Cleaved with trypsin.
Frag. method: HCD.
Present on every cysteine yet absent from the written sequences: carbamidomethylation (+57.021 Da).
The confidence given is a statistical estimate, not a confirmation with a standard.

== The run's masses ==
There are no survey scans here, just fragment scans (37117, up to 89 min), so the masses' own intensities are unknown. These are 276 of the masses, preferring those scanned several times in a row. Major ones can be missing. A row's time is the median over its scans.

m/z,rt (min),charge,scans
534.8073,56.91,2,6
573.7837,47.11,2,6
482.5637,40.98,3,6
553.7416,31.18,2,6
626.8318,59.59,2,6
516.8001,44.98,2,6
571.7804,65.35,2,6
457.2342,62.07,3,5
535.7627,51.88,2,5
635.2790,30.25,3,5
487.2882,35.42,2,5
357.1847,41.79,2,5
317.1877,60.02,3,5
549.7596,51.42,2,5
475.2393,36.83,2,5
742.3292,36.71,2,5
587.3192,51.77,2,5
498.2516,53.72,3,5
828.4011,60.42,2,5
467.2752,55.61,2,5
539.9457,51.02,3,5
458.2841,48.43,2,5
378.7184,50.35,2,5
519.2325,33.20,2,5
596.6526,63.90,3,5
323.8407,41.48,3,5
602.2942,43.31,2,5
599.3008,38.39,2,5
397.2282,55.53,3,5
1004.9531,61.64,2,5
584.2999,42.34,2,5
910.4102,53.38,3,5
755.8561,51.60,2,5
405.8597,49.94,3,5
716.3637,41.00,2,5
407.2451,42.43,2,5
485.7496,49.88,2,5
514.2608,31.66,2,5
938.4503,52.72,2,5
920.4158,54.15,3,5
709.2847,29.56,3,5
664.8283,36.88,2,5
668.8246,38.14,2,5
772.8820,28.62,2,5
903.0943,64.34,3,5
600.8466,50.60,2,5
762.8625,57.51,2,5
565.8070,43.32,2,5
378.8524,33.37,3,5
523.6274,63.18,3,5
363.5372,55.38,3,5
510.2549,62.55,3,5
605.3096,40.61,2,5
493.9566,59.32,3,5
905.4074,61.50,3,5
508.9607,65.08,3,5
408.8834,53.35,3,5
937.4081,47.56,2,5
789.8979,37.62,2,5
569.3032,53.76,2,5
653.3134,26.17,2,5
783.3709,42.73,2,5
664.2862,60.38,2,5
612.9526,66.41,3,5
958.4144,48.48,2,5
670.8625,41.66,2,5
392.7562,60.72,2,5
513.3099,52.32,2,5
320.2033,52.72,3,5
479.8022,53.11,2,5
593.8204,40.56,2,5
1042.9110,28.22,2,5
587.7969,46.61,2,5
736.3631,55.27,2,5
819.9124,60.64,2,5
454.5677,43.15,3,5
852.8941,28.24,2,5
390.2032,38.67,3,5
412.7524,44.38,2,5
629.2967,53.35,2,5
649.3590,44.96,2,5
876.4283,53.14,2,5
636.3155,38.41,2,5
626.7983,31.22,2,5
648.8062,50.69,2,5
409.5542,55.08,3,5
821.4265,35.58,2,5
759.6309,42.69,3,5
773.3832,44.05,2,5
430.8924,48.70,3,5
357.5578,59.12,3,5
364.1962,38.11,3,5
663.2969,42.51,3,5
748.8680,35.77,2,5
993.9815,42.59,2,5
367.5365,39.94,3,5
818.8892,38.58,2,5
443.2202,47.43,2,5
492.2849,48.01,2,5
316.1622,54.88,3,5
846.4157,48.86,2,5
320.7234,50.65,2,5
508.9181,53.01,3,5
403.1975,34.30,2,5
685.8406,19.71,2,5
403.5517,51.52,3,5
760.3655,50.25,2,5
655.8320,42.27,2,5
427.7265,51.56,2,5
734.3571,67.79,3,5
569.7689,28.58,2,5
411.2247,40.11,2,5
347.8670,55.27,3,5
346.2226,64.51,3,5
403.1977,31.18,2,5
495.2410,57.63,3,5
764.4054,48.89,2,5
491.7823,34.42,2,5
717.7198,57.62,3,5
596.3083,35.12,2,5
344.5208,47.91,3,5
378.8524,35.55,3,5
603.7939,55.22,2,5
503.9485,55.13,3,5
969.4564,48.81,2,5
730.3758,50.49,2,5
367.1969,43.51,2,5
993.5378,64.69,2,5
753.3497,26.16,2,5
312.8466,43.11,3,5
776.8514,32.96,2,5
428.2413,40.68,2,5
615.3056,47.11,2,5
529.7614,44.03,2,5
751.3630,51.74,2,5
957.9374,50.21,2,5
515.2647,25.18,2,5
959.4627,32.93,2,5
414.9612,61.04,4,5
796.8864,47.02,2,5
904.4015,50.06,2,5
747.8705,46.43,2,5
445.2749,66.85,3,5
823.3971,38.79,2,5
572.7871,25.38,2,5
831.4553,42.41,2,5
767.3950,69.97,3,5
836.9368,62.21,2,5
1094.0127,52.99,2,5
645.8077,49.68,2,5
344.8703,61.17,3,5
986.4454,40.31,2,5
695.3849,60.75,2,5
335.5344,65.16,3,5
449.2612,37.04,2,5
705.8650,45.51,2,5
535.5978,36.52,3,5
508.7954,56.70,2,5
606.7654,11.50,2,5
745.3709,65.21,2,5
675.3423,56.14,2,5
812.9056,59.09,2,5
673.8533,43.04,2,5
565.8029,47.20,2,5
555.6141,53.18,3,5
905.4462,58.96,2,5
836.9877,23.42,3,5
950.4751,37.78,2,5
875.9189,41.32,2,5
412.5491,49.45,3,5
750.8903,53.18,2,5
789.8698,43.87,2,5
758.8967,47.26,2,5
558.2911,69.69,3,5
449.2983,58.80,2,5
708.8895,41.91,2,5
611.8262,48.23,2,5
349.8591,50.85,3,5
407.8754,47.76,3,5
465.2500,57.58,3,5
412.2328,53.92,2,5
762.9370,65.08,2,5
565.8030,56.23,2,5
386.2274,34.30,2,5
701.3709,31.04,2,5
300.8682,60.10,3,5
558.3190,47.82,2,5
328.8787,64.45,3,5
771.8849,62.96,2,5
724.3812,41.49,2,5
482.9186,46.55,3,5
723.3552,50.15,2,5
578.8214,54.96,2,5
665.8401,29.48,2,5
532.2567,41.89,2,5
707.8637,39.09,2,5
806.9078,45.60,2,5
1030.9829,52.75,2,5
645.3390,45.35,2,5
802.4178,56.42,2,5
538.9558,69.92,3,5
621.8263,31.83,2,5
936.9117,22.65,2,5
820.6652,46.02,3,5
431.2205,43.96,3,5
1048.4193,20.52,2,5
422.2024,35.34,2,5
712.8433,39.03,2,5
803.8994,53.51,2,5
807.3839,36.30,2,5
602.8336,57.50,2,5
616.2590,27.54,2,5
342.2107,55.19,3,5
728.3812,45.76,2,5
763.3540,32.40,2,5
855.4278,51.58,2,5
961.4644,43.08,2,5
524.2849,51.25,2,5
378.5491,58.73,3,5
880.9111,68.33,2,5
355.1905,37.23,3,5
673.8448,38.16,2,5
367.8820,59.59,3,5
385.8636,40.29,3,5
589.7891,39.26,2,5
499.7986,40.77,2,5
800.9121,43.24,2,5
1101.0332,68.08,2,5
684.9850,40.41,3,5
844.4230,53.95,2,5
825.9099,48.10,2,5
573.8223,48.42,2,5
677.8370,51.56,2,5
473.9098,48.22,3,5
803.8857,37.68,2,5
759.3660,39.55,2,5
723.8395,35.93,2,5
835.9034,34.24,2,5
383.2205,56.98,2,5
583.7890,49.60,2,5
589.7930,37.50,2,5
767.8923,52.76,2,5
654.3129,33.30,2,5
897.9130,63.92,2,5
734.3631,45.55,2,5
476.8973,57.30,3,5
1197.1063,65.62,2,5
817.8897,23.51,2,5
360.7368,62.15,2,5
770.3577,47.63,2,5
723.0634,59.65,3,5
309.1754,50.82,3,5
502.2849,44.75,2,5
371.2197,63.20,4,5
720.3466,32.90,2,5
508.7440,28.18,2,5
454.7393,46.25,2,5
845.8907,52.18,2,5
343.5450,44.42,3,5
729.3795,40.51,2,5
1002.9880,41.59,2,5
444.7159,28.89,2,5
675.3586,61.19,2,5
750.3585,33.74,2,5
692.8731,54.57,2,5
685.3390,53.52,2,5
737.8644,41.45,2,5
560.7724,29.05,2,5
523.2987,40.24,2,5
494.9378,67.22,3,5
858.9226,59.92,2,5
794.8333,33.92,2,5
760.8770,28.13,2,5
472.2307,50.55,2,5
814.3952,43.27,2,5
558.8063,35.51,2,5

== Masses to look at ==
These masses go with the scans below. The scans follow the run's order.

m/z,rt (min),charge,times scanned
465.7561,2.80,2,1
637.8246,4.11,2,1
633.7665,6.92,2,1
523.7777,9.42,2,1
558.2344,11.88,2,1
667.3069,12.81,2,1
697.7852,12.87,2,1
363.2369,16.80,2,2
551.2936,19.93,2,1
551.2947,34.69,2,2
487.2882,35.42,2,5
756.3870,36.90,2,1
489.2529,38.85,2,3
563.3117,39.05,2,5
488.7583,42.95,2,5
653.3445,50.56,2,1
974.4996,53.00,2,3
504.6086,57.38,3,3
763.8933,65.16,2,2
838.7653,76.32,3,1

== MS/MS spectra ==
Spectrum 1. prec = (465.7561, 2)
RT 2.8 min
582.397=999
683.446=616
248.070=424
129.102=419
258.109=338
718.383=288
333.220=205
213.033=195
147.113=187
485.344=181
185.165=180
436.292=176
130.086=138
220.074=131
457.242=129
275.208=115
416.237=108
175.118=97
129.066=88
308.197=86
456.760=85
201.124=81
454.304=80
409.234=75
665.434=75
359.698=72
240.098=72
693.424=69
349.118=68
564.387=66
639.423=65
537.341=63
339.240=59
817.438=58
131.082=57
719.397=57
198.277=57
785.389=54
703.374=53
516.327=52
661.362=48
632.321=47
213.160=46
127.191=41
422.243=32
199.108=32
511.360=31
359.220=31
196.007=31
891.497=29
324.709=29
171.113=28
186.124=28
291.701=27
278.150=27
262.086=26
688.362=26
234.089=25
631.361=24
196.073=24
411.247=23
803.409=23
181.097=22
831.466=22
Peak annotations:
- y1, 147.11
- y2, 275.21
- y4, 485.34
- y5, 582.40
- y5^2, 291.70
- y6, 683.45
- y7^2, 422.24
- b2, 248.07
- b3, 349.12
- y1-18, 129.10
- y1-17, 130.09
- y6-18, 665.43
- y6-18^2, 333.22
- a2, 220.07
- precursor-17^2, 457.24
- int. TP-28, 171.11
- int. TP-18, 181.10
- int. TP, 199.11
- int. CT-28, 234.09
- int. CT, 262.09
- int. PPI, 308.20
- int. PIK, 339.24
- int. PPIK, 436.29
Shortlist:
1) SCTPPIKK: high, 95%

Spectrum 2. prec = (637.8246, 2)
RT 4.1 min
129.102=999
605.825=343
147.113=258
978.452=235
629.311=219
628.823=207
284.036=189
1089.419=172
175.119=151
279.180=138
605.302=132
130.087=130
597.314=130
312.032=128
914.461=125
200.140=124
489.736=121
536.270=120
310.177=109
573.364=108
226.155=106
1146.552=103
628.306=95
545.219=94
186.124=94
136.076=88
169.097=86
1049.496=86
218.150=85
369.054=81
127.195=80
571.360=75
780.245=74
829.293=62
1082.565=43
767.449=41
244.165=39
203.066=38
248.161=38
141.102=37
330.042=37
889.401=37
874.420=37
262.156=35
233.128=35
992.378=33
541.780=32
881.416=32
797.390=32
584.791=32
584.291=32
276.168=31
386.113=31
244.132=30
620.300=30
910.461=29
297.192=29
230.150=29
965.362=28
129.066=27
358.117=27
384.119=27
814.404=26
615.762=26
Peak annotations:
- y1, 147.11
- y2, 218.15
- y8, 881.42
- y9, 978.45
- y9^2, 489.74
- y10, 1049.50
- y11, 1146.55
- b2, 226.16
- b3, 297.19
- b8, 797.39
- b9, 910.46
- y1-18, 129.10
- y1-17, 130.09
- y2-18, 200.14
- y9-64, 914.46
- b3-18, 279.18
- precursor-64^2, 605.83
- precursor-18^2, 628.82
- precursor-17^2, 629.31
Shortlist:
1) KPAPSSNDLM(ox)AK: very high, 99%

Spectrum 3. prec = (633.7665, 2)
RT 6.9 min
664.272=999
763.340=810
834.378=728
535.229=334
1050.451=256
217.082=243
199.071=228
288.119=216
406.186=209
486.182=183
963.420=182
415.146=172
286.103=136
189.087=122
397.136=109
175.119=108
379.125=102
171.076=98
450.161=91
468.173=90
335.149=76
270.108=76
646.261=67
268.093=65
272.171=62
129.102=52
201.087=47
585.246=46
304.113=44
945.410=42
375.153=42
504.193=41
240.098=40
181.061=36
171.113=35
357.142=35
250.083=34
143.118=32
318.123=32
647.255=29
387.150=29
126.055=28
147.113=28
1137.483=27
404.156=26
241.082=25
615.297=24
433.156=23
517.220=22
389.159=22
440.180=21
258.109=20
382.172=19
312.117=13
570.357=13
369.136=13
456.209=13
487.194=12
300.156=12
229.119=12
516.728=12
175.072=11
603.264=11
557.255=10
Peak annotations:
- y1, 175.12
- y2, 335.15
- y3, 406.19
- y4, 535.23
- y5, 664.27
- y6, 763.34
- y6^2, 382.17
- y7, 834.38
- y8, 963.42
- y9, 1050.45
- y10, 1137.48
- b2, 217.08
- b3, 304.11
- b4, 433.16
- b5, 504.19
- b6, 603.26
- y2-17, 318.12
- y3-17, 389.16
- y4-18, 517.22
- y5-18, 646.26
- y8-18, 945.41
- y9-18^2, 516.73
- b2-18, 199.07
- b3-18, 286.10
- b4-18, 415.15
- b5-18, 486.18
- b6-18, 585.25
- a2, 189.09
- int. AV-28, 143.12
- int. AV, 171.11
- int. SS, 175.07
- int. EA, 201.09
- int. VE, 229.12
- int. SEA-18, 270.11
- int. SEA, 288.12
- int. EAV, 300.16
- int. SSEA, 375.15
Shortlist:
1) ESSEAVEEACR: very high, 99%

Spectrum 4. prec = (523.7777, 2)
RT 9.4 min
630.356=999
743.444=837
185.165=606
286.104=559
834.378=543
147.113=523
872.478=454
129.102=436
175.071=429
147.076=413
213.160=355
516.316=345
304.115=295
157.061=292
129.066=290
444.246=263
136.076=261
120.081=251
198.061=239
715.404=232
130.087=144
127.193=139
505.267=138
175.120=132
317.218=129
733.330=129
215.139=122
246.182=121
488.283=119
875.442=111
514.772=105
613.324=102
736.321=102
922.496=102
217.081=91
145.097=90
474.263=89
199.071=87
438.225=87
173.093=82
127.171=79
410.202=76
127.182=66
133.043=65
Peak annotations:
- y1, 147.11
- y2, 246.18
- y3, 317.22
- y5, 516.32
- y6, 630.36
- y7, 743.44
- y8, 872.48
- b2, 175.07
- b3, 304.12
- y1-18, 129.10
- y1-17, 130.09
- y6-17, 613.32
- b2-18, 157.06
- b3-18, 286.10
- a2, 147.08
- precursor-18^2, 514.77
- int. SE-18, 199.07
- int. SE, 217.08
Shortlist:
1) SSELNAQAVK: very high, 99%

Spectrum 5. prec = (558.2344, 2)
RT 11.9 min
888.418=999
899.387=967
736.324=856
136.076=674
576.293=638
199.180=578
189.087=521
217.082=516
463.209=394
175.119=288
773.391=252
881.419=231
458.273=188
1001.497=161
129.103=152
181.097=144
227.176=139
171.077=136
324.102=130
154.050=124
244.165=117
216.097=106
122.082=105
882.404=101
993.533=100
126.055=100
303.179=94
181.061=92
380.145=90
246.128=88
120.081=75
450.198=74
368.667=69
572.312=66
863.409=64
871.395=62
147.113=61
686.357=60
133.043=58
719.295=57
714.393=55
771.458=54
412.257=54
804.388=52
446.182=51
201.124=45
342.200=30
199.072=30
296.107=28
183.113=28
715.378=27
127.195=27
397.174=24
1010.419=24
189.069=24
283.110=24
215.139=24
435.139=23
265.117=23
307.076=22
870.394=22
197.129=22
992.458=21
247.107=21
Peak annotations:
- y1, 175.12
- y2, 303.18
- y3, 463.21
- y4, 576.29
- y5, 736.32
- y5^2, 368.67
- y6, 899.39
- y6^2, 450.20
- b2, 217.08
- b3, 380.15
- y3-17, 446.18
- y5-17, 719.30
- y7-18, 1010.42
- b2-18, 199.07
- a2, 189.09
- int. YC-28, 296.11
- int. YC, 324.10
- imm C(cam), 133.04
- imm Y, 136.08
Shortlist:
1) SEYCLCQR: very high, 99%

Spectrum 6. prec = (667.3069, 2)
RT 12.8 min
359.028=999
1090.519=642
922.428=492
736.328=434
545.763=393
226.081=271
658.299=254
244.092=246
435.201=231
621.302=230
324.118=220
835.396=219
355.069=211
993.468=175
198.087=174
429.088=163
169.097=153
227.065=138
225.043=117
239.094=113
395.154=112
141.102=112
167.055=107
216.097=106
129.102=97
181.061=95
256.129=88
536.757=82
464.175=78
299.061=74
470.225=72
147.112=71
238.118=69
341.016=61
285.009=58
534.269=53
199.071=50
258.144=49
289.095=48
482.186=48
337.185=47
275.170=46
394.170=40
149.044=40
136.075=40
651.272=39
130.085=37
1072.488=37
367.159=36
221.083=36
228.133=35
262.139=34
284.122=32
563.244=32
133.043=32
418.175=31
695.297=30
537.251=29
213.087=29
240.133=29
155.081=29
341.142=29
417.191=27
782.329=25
Peak annotations:
- y1, 147.11
- y2, 275.17
- y3, 435.20
- y4, 534.27
- y5, 621.30
- y6, 736.33
- y7, 835.40
- y8, 922.43
- y9, 993.47
- y10, 1090.52
- y10^2, 545.76
- b2, 244.09
- b3, 341.14
- y1-18, 129.10
- y1-17, 130.09
- y2-17, 258.14
- y3-18, 417.19
- y3-17, 418.18
- y10-18^2, 536.76
- y10-17^2, 537.25
- b2-18, 226.08
- b2-17, 227.07
- b3-17, 324.12
- b4-18, 394.17
- b4-17, 395.15
- b5-17, 482.19
- b7-18, 695.30
- b8-18, 782.33
- a2, 216.10
- precursor-18^2, 658.30
- int. PA-28, 141.10
- int. PA, 169.10
- int. DP, 213.09
- int. PAS-18, 238.12
- int. PAS, 256.13
- int. DPA, 284.12
- int. CQ, 289.10
- int. PASVD, 470.23
- imm C(cam), 133.04
Shortlist:
1) QDPASVDSVCQK: very high, 99%

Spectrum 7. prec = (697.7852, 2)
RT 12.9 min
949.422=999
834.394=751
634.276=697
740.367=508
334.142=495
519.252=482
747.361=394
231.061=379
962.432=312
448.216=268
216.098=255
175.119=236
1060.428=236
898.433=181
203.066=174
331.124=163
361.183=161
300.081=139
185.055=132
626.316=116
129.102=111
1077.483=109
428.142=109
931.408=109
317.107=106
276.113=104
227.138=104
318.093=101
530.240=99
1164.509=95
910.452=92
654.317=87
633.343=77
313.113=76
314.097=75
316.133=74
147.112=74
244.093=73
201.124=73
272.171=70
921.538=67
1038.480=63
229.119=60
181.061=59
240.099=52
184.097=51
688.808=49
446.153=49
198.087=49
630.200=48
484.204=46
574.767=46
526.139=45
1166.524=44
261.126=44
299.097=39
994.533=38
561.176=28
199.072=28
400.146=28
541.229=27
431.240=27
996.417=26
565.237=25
Peak annotations:
- y1, 175.12
- y3, 361.18
- y4, 448.22
- y5, 519.25
- y6, 634.28
- y7, 747.36
- y8, 834.39
- y9, 949.42
- y10, 1077.48
- y11, 1164.51
- b2, 231.06
- b3, 318.09
- b4, 446.15
- b5, 561.18
- y9-18, 931.41
- y10-18^2, 530.24
- b3-18, 300.08
- b4-18, 428.14
- b6-18, 630.20
- a2, 203.07
- int. SQ-18, 198.09
- int. SL, 201.12
- int. SQ, 216.10
- int. LD, 229.12
- int. QD, 244.09
- int. DSQ-18, 313.11
- int. DSQ, 331.12
Shortlist:
1) DDSQDSLDASGER: very high, 99%

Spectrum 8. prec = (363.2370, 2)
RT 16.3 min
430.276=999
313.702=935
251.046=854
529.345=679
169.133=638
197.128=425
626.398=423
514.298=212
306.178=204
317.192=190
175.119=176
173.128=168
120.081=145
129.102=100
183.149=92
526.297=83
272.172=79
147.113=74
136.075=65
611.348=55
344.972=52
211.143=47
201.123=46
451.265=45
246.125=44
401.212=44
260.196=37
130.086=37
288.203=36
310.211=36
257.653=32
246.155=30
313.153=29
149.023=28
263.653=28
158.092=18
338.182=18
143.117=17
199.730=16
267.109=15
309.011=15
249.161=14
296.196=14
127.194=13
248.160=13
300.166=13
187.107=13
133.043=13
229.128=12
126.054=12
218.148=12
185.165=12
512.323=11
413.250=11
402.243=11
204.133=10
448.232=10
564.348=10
Peak annotations:
- y1, 175.12
- y2, 246.16
- y3, 317.19
- y4, 430.28
- y5, 529.35
- y6, 626.40
- y6^2, 313.70
- b2, 197.13
- b3, 296.20
- y1-17, 158.09
- y2-17, 229.13
- y3-17, 300.17
- y4-17, 413.25
- y5-17, 512.32
- a2, 169.13
- int. PVL, 310.21
Shortlist:
1) VPVLAAR: high, 95%

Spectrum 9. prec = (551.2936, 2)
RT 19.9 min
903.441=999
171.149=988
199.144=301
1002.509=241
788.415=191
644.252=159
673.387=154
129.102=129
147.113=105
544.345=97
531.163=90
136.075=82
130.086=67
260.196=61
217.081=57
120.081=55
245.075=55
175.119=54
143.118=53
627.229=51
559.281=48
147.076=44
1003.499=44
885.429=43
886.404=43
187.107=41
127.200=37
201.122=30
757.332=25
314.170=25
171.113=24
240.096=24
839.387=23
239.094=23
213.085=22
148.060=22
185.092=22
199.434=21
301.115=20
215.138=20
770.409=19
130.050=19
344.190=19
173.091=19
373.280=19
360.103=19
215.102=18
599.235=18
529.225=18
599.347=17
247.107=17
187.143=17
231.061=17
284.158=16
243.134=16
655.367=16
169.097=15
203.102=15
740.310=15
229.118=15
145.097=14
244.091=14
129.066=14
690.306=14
Peak annotations:
- y1, 147.11
- y2, 260.20
- y3, 373.28
- y5, 544.35
- y6, 673.39
- y7, 788.42
- y8, 903.44
- y9, 1002.51
- b2, 199.14
- b3, 314.17
- y1-18, 129.10
- y1-17, 130.09
- y7-18, 770.41
- y8-18, 885.43
- a2, 171.15
- int. VD-28, 187.11
- int. VD, 215.10
- int. DE-28, 217.08
- int. DD, 231.06
- int. DE, 245.08
- int. EGN, 301.12
- int. DDE, 360.10
Shortlist:
1) VVDDEGNIIK: very high, 99%

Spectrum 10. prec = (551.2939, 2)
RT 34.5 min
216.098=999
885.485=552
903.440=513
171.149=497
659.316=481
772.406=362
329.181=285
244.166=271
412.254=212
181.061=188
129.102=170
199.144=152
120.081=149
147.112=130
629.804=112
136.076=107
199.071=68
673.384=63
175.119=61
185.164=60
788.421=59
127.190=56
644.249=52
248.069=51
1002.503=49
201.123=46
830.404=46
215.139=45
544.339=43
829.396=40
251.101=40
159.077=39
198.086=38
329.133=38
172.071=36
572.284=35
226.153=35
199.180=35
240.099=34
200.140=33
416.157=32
Same precursor as scan 9, but 15 min later. Recurring here: scan 9's b2, y1, y5, y6, y7, y8 and y9.
Peak annotations:
- y1, 147.11
- y5, 544.34
- y6, 673.38
- y7, 788.42
- y8, 903.44
- y9, 1002.50
- b2, 199.14
- y1-18, 129.10
- a2, 171.15
Shortlist:
1) VVDDEGNIIK: very high, 98%
Further peaks fit a co-eluting peptide: SQLISCPAPK (2+), giving b2 216.10, y2 244.17, b3 329.18, y4 412.25, y5 572.28, y6 659.32, y7 772.41, y8 885.49

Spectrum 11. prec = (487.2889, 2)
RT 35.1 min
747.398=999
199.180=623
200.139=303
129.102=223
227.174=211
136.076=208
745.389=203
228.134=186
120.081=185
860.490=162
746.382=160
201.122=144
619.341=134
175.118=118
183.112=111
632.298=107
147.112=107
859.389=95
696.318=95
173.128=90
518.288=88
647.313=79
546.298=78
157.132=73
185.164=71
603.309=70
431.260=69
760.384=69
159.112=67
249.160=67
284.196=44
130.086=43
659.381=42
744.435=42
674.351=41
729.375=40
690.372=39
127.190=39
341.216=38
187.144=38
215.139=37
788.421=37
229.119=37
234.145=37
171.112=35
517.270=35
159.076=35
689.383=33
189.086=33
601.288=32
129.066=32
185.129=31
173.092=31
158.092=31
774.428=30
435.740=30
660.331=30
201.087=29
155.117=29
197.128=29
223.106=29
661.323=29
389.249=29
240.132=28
Peak annotations:
- y1, 147.11
- y4, 431.26
- y5, 518.29
- y6, 619.34
- y7, 690.37
- y8, 747.40
- y9, 860.49
- b2, 227.17
- b3, 284.20
- y1-18, 129.10
- y1-17, 130.09
- y8-18, 729.38
- a2, 199.18
- int. GA, 129.07
- int. LG, 171.11
- int. AT, 173.09
- int. TS, 189.09
- int. QV-28, 200.14
- int. QV, 228.13
Shortlist:
1) LLGATSGQVK: very high, 99%

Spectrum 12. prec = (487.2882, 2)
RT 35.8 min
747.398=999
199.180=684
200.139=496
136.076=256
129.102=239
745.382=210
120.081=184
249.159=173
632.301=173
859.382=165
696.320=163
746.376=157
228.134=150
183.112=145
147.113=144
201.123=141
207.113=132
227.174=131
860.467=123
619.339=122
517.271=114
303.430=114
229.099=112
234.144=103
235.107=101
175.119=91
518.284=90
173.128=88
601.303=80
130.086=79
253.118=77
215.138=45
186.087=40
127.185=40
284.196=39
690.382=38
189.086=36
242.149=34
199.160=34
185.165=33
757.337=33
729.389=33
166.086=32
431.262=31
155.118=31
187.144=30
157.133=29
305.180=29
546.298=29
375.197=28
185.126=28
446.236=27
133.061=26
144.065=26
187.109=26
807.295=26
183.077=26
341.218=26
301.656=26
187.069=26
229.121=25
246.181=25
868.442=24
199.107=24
The same precursor as scan 11. The peaks in common include scan 11's b2, b3, y1, y4, y5, y6, y7 and y8.
Peak annotations:
- y1, 147.11
- y2, 246.18
- y4, 431.26
- y5, 518.28
- y6, 619.34
- y7, 690.38
- y8, 747.40
- y9, 860.47
- b2, 227.17
- b3, 284.20
- y1-18, 129.10
- y1-17, 130.09
- y6-17^2, 301.66
- y8-18, 729.39
- a2, 199.18
- int. LGA, 242.15
Shortlist:
1) LLGATSGQVK: very high, 99%

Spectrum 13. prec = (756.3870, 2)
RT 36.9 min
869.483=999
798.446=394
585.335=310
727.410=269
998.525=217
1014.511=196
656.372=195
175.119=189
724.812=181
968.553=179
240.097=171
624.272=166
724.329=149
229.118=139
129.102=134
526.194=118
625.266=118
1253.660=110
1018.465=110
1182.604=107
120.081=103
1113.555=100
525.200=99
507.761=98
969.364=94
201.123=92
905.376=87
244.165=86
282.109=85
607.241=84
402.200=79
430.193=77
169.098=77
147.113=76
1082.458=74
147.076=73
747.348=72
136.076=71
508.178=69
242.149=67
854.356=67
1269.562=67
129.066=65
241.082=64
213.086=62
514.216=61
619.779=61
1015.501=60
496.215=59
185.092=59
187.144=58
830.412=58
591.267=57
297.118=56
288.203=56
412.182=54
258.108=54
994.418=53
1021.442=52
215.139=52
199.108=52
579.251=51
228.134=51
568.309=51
Peak annotations:
- y1, 175.12
- y5, 585.34
- y6, 656.37
- y7, 727.41
- y8, 798.45
- y9, 869.48
- y10, 968.55
- y13, 1253.66
- b2, 258.11
- y5-17, 568.31
- b2-18, 240.10
- b2-17, 241.08
- b3-18, 297.12
- b5-18, 525.20
- b5-17, 526.19
- b6-18, 624.27
- int. AP, 169.10
- int. VAA, 242.15
Shortlist:
1) EQGNNVAAAAPALER via the M+1 peak: very high, 99%

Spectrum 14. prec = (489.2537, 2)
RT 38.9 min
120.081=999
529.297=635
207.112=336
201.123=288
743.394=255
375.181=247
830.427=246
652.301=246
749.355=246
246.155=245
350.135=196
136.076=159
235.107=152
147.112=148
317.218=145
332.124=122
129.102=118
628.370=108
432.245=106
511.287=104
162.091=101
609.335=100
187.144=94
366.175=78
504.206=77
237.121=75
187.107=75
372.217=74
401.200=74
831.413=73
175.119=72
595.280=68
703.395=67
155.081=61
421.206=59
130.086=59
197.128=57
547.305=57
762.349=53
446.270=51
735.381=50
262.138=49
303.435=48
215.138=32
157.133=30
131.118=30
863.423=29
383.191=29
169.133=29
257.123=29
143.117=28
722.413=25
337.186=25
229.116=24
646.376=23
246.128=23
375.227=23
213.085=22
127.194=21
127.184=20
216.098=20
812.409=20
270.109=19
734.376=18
Peak annotations:
- y1, 147.11
- y3, 317.22
- y4, 432.25
- y5, 529.30
- y6, 628.37
- y7, 743.39
- y8, 830.43
- b2, 235.11
- b3, 350.14
- y1-18, 129.10
- y1-17, 130.09
- y8-18, 812.41
- b3-18, 332.12
- a2, 207.11
- int. VP-28, 169.13
- int. VP, 197.13
- int. PN(deam), 213.09
- int. PN(deam)G, 270.11
- int. PN(deam)GL, 383.19
- imm F, 120.08
Shortlist:
1) FSDVPN(deam)GLK: very high, 99%

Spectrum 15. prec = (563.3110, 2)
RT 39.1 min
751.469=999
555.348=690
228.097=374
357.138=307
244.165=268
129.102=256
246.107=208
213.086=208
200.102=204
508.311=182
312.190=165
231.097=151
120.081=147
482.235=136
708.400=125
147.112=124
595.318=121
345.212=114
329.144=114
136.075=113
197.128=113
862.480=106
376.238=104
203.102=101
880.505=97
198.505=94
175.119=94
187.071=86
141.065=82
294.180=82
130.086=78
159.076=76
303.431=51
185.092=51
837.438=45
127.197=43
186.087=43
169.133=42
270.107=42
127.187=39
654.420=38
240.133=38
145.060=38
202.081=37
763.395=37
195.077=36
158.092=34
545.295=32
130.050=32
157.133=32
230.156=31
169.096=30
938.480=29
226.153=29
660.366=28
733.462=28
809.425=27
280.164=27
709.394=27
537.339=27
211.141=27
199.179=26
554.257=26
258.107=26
Peak annotations:
- y1, 147.11
- y2, 244.17
- y3, 345.21
- y5, 555.35
- y6, 654.42
- y7, 751.47
- y7^2, 376.24
- y8, 880.51
- b2, 145.06
- b3, 246.11
- y1-18, 129.10
- y1-17, 130.09
- y2-18, 226.15
- y5-18, 537.34
- y7-18, 733.46
- b3-18, 228.10
- b4-18, 357.14
- b8-18, 763.40
- int. GT-18, 141.07
- int. GT, 159.08
- int. PV-28, 169.13
- int. PV, 197.13
- int. TE-28, 203.10
- int. TE-18, 213.09
- int. TE, 231.10
- int. PVP, 294.18
- int. PIT, 312.19
- int. PVPIT, 508.31
Shortlist:
1) SGTEPVPITPK: very high, 99%

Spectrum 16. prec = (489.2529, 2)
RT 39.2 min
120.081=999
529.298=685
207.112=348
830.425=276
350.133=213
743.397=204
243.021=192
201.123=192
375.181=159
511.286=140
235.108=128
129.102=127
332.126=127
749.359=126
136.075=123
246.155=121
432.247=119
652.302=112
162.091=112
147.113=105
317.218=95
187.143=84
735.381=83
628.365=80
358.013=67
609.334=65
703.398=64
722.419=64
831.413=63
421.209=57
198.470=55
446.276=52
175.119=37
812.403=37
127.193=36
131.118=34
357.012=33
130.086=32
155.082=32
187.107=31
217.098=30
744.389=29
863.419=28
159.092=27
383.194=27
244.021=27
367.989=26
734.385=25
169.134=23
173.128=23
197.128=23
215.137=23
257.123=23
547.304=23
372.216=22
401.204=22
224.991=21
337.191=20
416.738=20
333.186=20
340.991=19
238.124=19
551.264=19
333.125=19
Same precursor as scan 14 and at about the same time. Shared peaks include that scan's b3, y1, y3, y4, y5, y6, y7 and y8.
Peak annotations:
- y1, 147.11
- y3, 317.22
- y4, 432.25
- y5, 529.30
- y6, 628.37
- y7, 743.40
- y8, 830.43
- b2, 235.11
- b3, 350.13
- y1-18, 129.10
- y1-17, 130.09
- b2-18, 217.10
- b3-18, 332.13
- a2, 207.11
- int. VP-28, 169.13
- int. VP, 197.13
- int. PN(deam)GL, 383.19
- imm F, 120.08
Shortlist:
1) FSDVPN(deam)GLK: very high, 99%

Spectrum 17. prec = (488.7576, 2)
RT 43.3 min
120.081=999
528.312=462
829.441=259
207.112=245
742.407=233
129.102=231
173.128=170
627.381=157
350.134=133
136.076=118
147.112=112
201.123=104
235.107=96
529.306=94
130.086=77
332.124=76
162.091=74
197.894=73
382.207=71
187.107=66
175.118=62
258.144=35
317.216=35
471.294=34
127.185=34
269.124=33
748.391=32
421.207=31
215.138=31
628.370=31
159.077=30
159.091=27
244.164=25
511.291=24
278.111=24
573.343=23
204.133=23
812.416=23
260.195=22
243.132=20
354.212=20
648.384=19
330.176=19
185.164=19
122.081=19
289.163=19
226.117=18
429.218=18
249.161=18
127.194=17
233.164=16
Compared with scan 16, this peptide measures about 0.99 Da lighter. Recurring here: that scan's b2, b3, y1 and y3. Moved by the same mass: scan 16's y5 to 528.31, y6 to 627.38, y7 to 742.41, y8 to 829.44.
Peak annotations:
- y1, 147.11
- y2, 260.20
- y3, 317.22
- y5, 528.31
- y6, 627.38
- y7, 742.41
- y8, 829.44
- b2, 235.11
- b3, 350.13
- y1-18, 129.10
- y1-17, 130.09
- y5-17, 511.29
- y8-17, 812.42
- b3-18, 332.12
- a2, 207.11
- int. PNG, 269.12
- int. PNGL, 382.21
- imm F, 120.08
Shortlist:
1) FSDVPNGLK: very high, 99%

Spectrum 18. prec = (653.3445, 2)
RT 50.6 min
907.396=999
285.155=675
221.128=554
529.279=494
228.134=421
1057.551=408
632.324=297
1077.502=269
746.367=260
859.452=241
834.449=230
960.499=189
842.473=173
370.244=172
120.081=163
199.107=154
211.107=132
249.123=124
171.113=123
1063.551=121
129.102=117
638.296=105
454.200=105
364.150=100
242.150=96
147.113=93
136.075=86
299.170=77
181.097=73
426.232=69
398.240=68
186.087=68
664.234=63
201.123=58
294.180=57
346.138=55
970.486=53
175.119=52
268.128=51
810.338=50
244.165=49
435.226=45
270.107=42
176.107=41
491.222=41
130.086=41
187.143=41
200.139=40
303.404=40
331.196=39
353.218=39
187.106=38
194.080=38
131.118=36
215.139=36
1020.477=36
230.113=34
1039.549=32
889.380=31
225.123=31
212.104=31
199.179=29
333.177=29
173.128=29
Peak annotations:
- y1, 147.11
- y3, 333.18
- y6, 632.32
- y7, 746.37
- y8, 859.45
- y9, 960.50
- y10, 1057.55
- y10^2, 529.28
- b2, 249.12
- y1-18, 129.10
- y1-17, 130.09
- y10-18, 1039.55
- a2, 221.13
- int. PTIN, 426.23
- imm F, 120.08
Shortlist:
1) TFPTINPTTGEK: high, 90%
Further peaks fit a co-eluting peptide: VQGLPGDFCSPK (2+), giving b2 228.13, y2 244.17, b3 285.16, y3 331.20, b4 398.24, y5 638.30, y8 907.40, y9 1020.48, y10 1077.50

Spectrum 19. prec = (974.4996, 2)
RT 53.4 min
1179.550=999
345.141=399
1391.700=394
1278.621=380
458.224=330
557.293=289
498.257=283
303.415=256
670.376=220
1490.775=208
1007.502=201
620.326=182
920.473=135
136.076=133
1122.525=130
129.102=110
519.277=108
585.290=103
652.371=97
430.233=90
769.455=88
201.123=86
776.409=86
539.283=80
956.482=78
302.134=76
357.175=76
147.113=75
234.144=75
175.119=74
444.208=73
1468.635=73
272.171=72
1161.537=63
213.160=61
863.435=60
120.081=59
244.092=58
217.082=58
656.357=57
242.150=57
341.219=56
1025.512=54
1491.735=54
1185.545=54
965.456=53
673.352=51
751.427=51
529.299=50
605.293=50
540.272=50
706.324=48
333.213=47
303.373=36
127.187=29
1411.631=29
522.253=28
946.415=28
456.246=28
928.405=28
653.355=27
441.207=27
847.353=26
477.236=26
Peak annotations:
- y1, 147.11
- y2, 234.14
- y3, 333.21
- y5, 519.28
- y6, 620.33
- y8, 776.41
- y10, 920.47
- y11, 1007.50
- y12, 1122.53
- y13, 1179.55
- y14, 1278.62
- y15, 1391.70
- y16, 1490.78
- b2, 217.08
- b3, 345.14
- b4, 458.22
- b5, 557.29
- b6, 670.38
- y1-18, 129.10
- y13-18, 1161.54
- b5-18, 539.28
- b5-17, 540.27
- b6-18, 652.37
- b6-17, 653.36
- a5, 529.30
- int. VT, 201.12
- int. IV, 213.16
- int. QI, 242.15
- int. DQ, 244.09
- int. QIV, 341.22
- int. DQI, 357.18
- int. DQIV, 456.25
Shortlist:
1) TDQIVLVGDSGSGVTGEVSK: very high, 99%

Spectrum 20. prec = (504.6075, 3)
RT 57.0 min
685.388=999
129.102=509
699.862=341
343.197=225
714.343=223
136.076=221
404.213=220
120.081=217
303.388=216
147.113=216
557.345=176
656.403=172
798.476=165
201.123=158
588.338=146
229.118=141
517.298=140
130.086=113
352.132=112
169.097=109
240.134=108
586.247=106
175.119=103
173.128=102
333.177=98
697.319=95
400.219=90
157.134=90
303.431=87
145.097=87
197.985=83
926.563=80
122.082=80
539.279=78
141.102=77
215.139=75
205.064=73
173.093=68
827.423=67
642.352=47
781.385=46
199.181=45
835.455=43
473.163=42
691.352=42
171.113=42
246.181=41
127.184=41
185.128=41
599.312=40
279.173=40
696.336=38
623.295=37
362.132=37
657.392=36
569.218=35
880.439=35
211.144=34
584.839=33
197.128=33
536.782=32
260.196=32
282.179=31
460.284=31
Peak annotations:
- y1, 147.11
- y3, 333.18
- y4, 404.21
- y5, 517.30
- y6, 588.34
- y7, 685.39
- y7^2, 343.20
- y8, 798.48
- y9, 926.56
- y11^2, 584.84
- y12^2, 642.35
- y13^2, 699.86
- b2, 229.12
- b5, 586.25
- b6, 714.34
- b7, 827.42
- y1-18, 129.10
- y1-17, 130.09
- y13-17^2, 691.35
- b5-17, 569.22
- b6-18, 696.34
- b6-17, 697.32
- a2, 201.12
- int. PA-28, 141.10
- int. AL-28, 157.13
- int. PA, 169.10
- int. AL, 185.13
- int. IP, 211.14
- int. DDNQ, 473.16
- int. PALAGE, 539.28
Shortlist:
1) IDDNQKIPALAGEK: very high, 99%

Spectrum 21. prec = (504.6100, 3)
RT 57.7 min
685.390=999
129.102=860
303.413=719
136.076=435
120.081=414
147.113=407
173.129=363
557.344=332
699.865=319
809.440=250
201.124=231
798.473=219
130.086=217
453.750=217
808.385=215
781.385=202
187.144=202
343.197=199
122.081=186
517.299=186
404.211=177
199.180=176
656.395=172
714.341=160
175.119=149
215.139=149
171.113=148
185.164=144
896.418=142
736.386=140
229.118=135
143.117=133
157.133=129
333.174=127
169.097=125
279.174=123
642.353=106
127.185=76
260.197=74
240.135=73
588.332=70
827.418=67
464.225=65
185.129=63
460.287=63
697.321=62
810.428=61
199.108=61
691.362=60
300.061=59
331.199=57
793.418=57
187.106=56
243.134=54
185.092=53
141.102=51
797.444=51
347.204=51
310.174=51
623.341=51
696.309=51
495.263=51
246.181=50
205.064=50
The same precursor as scan 20. Recurring here: scan 20's y4, y5, y6, y7, y7^2, y8, y12^2 and y13^2.
Peak annotations:
- y1, 147.11
- y3, 333.17
- y4, 404.21
- y5, 517.30
- y6, 588.33
- y7, 685.39
- y7^2, 343.20
- y8, 798.47
- y12^2, 642.35
- y13^2, 699.87
- b2, 229.12
- b6, 714.34
- b7, 827.42
- y1-18, 129.10
- y1-17, 130.09
- b6-17, 697.32
- a2, 201.12
Shortlist:
1) IDDNQKIPALAGEK: very high, 99%

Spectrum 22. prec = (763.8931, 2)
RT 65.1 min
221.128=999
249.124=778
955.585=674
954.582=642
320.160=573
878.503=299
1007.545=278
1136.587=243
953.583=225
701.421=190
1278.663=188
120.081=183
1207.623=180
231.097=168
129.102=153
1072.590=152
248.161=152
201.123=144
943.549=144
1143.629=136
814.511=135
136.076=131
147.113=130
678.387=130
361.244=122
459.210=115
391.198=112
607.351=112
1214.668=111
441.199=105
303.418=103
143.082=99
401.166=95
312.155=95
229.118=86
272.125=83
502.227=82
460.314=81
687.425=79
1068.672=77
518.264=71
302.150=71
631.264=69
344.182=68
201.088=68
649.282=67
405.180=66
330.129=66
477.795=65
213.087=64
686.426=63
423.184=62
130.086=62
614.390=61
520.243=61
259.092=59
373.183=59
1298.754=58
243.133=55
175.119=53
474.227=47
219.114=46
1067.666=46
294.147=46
Peak annotations:
- y1, 147.11
- y2, 248.16
- y3, 361.24
- y4, 460.31
- y5, 607.35
- y6, 678.39
- y8, 878.50
- y9, 1007.55
- y10, 1136.59
- y11, 1207.62
- y12, 1278.66
- b2, 249.12
- b3, 320.16
- b4, 391.20
- b5, 520.24
- b6, 649.28
- y1-18, 129.10
- y1-17, 130.09
- y6-64, 614.39
- y7-64, 701.42
- y9-64, 943.55
- y10-64, 1072.59
- y11-64, 1143.63
- y12-64, 1214.67
- b3-18, 302.15
- b4-18, 373.18
- b5-18, 502.23
- a2, 221.13
- int. AA, 143.08
- int. AE, 201.09
- int. IS, 201.12
- int. FA, 219.11
- int. EE-28, 231.10
- int. EI, 243.13
- int. EE, 259.09
- int. AAE, 272.13
- int. AEE, 330.13
- int. AAEE, 401.17
- int. SAM(ox)V, 405.18
- int. EEIS, 459.21
- imm F, 120.08
Shortlist:
1) TFAAEEISAM(ox)VLTK: very high, 99%

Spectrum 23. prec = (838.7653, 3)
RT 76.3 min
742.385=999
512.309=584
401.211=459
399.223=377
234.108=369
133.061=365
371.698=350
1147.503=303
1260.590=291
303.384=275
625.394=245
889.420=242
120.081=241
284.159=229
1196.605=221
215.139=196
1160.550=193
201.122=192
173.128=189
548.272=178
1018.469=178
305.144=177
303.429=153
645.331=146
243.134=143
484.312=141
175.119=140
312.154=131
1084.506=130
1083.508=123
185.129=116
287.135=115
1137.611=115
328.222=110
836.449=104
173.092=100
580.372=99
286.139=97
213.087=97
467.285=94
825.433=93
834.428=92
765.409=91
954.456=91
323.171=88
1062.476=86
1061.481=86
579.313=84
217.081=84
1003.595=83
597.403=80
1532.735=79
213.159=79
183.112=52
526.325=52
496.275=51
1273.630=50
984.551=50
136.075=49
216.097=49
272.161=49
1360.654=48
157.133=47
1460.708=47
Peak annotations:
- y1, 175.12
- y3, 401.21
- y4, 548.27
- y5, 645.33
- y5^2, 323.17
- y6, 742.39
- y6^2, 371.70
- y7, 889.42
- y8, 1018.47
- y9, 1147.50
- y10, 1260.59
- y12, 1460.71
- b2, 201.12
- y2-17, 287.14
- y9-64, 1083.51
- b2-18, 183.11
- b3-18, 284.16
- b12-18, 1137.61
- a2, 173.13
- int. LA-28, 157.13
- int. AT, 173.09
- int. LA, 185.13
- int. PD, 213.09
- int. VL, 213.16
- int. LE-28, 215.14
- int. LE, 243.13
- int. TVA, 272.16
- int. PDV, 312.15
- int. DVLA, 399.22
- int. PDVLA, 496.28
- imm F, 120.08
- y9-64 M+1, 1084.51
Shortlist:
1) LSTVASPDVLATVLEEM(ox)PPFPER: very high, 99%

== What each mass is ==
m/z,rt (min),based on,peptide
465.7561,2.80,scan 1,SCTPPIKK
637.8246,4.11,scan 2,KPAPSSNDLM(ox)AK
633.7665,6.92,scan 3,ESSEAVEEACR
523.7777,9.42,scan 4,SSELNAQAVK
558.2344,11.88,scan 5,SEYCLCQR
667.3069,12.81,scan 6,QDPASVDSVCQK
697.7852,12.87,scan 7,DDSQDSLDASGER
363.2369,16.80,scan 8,VPVLAAR
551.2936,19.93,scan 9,VVDDEGNIIK
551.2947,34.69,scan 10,VVDDEGNIIK
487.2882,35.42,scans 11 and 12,LLGATSGQVK
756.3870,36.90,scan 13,EQGNNVAAAAPALER via the M+1 peak
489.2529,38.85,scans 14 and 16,FSDVPN(deam)GLK
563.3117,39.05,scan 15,SGTEPVPITPK
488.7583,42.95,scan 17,FSDVPNGLK
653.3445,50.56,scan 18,TFPTINPTTGEK
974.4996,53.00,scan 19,TDQIVLVGDSGSGVTGEVSK
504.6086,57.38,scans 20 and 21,IDDNQKIPALAGEK
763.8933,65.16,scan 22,TFAAEEISAM(ox)VLTK
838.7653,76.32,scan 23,LSTVASPDVLATVLEEM(ox)PPFPER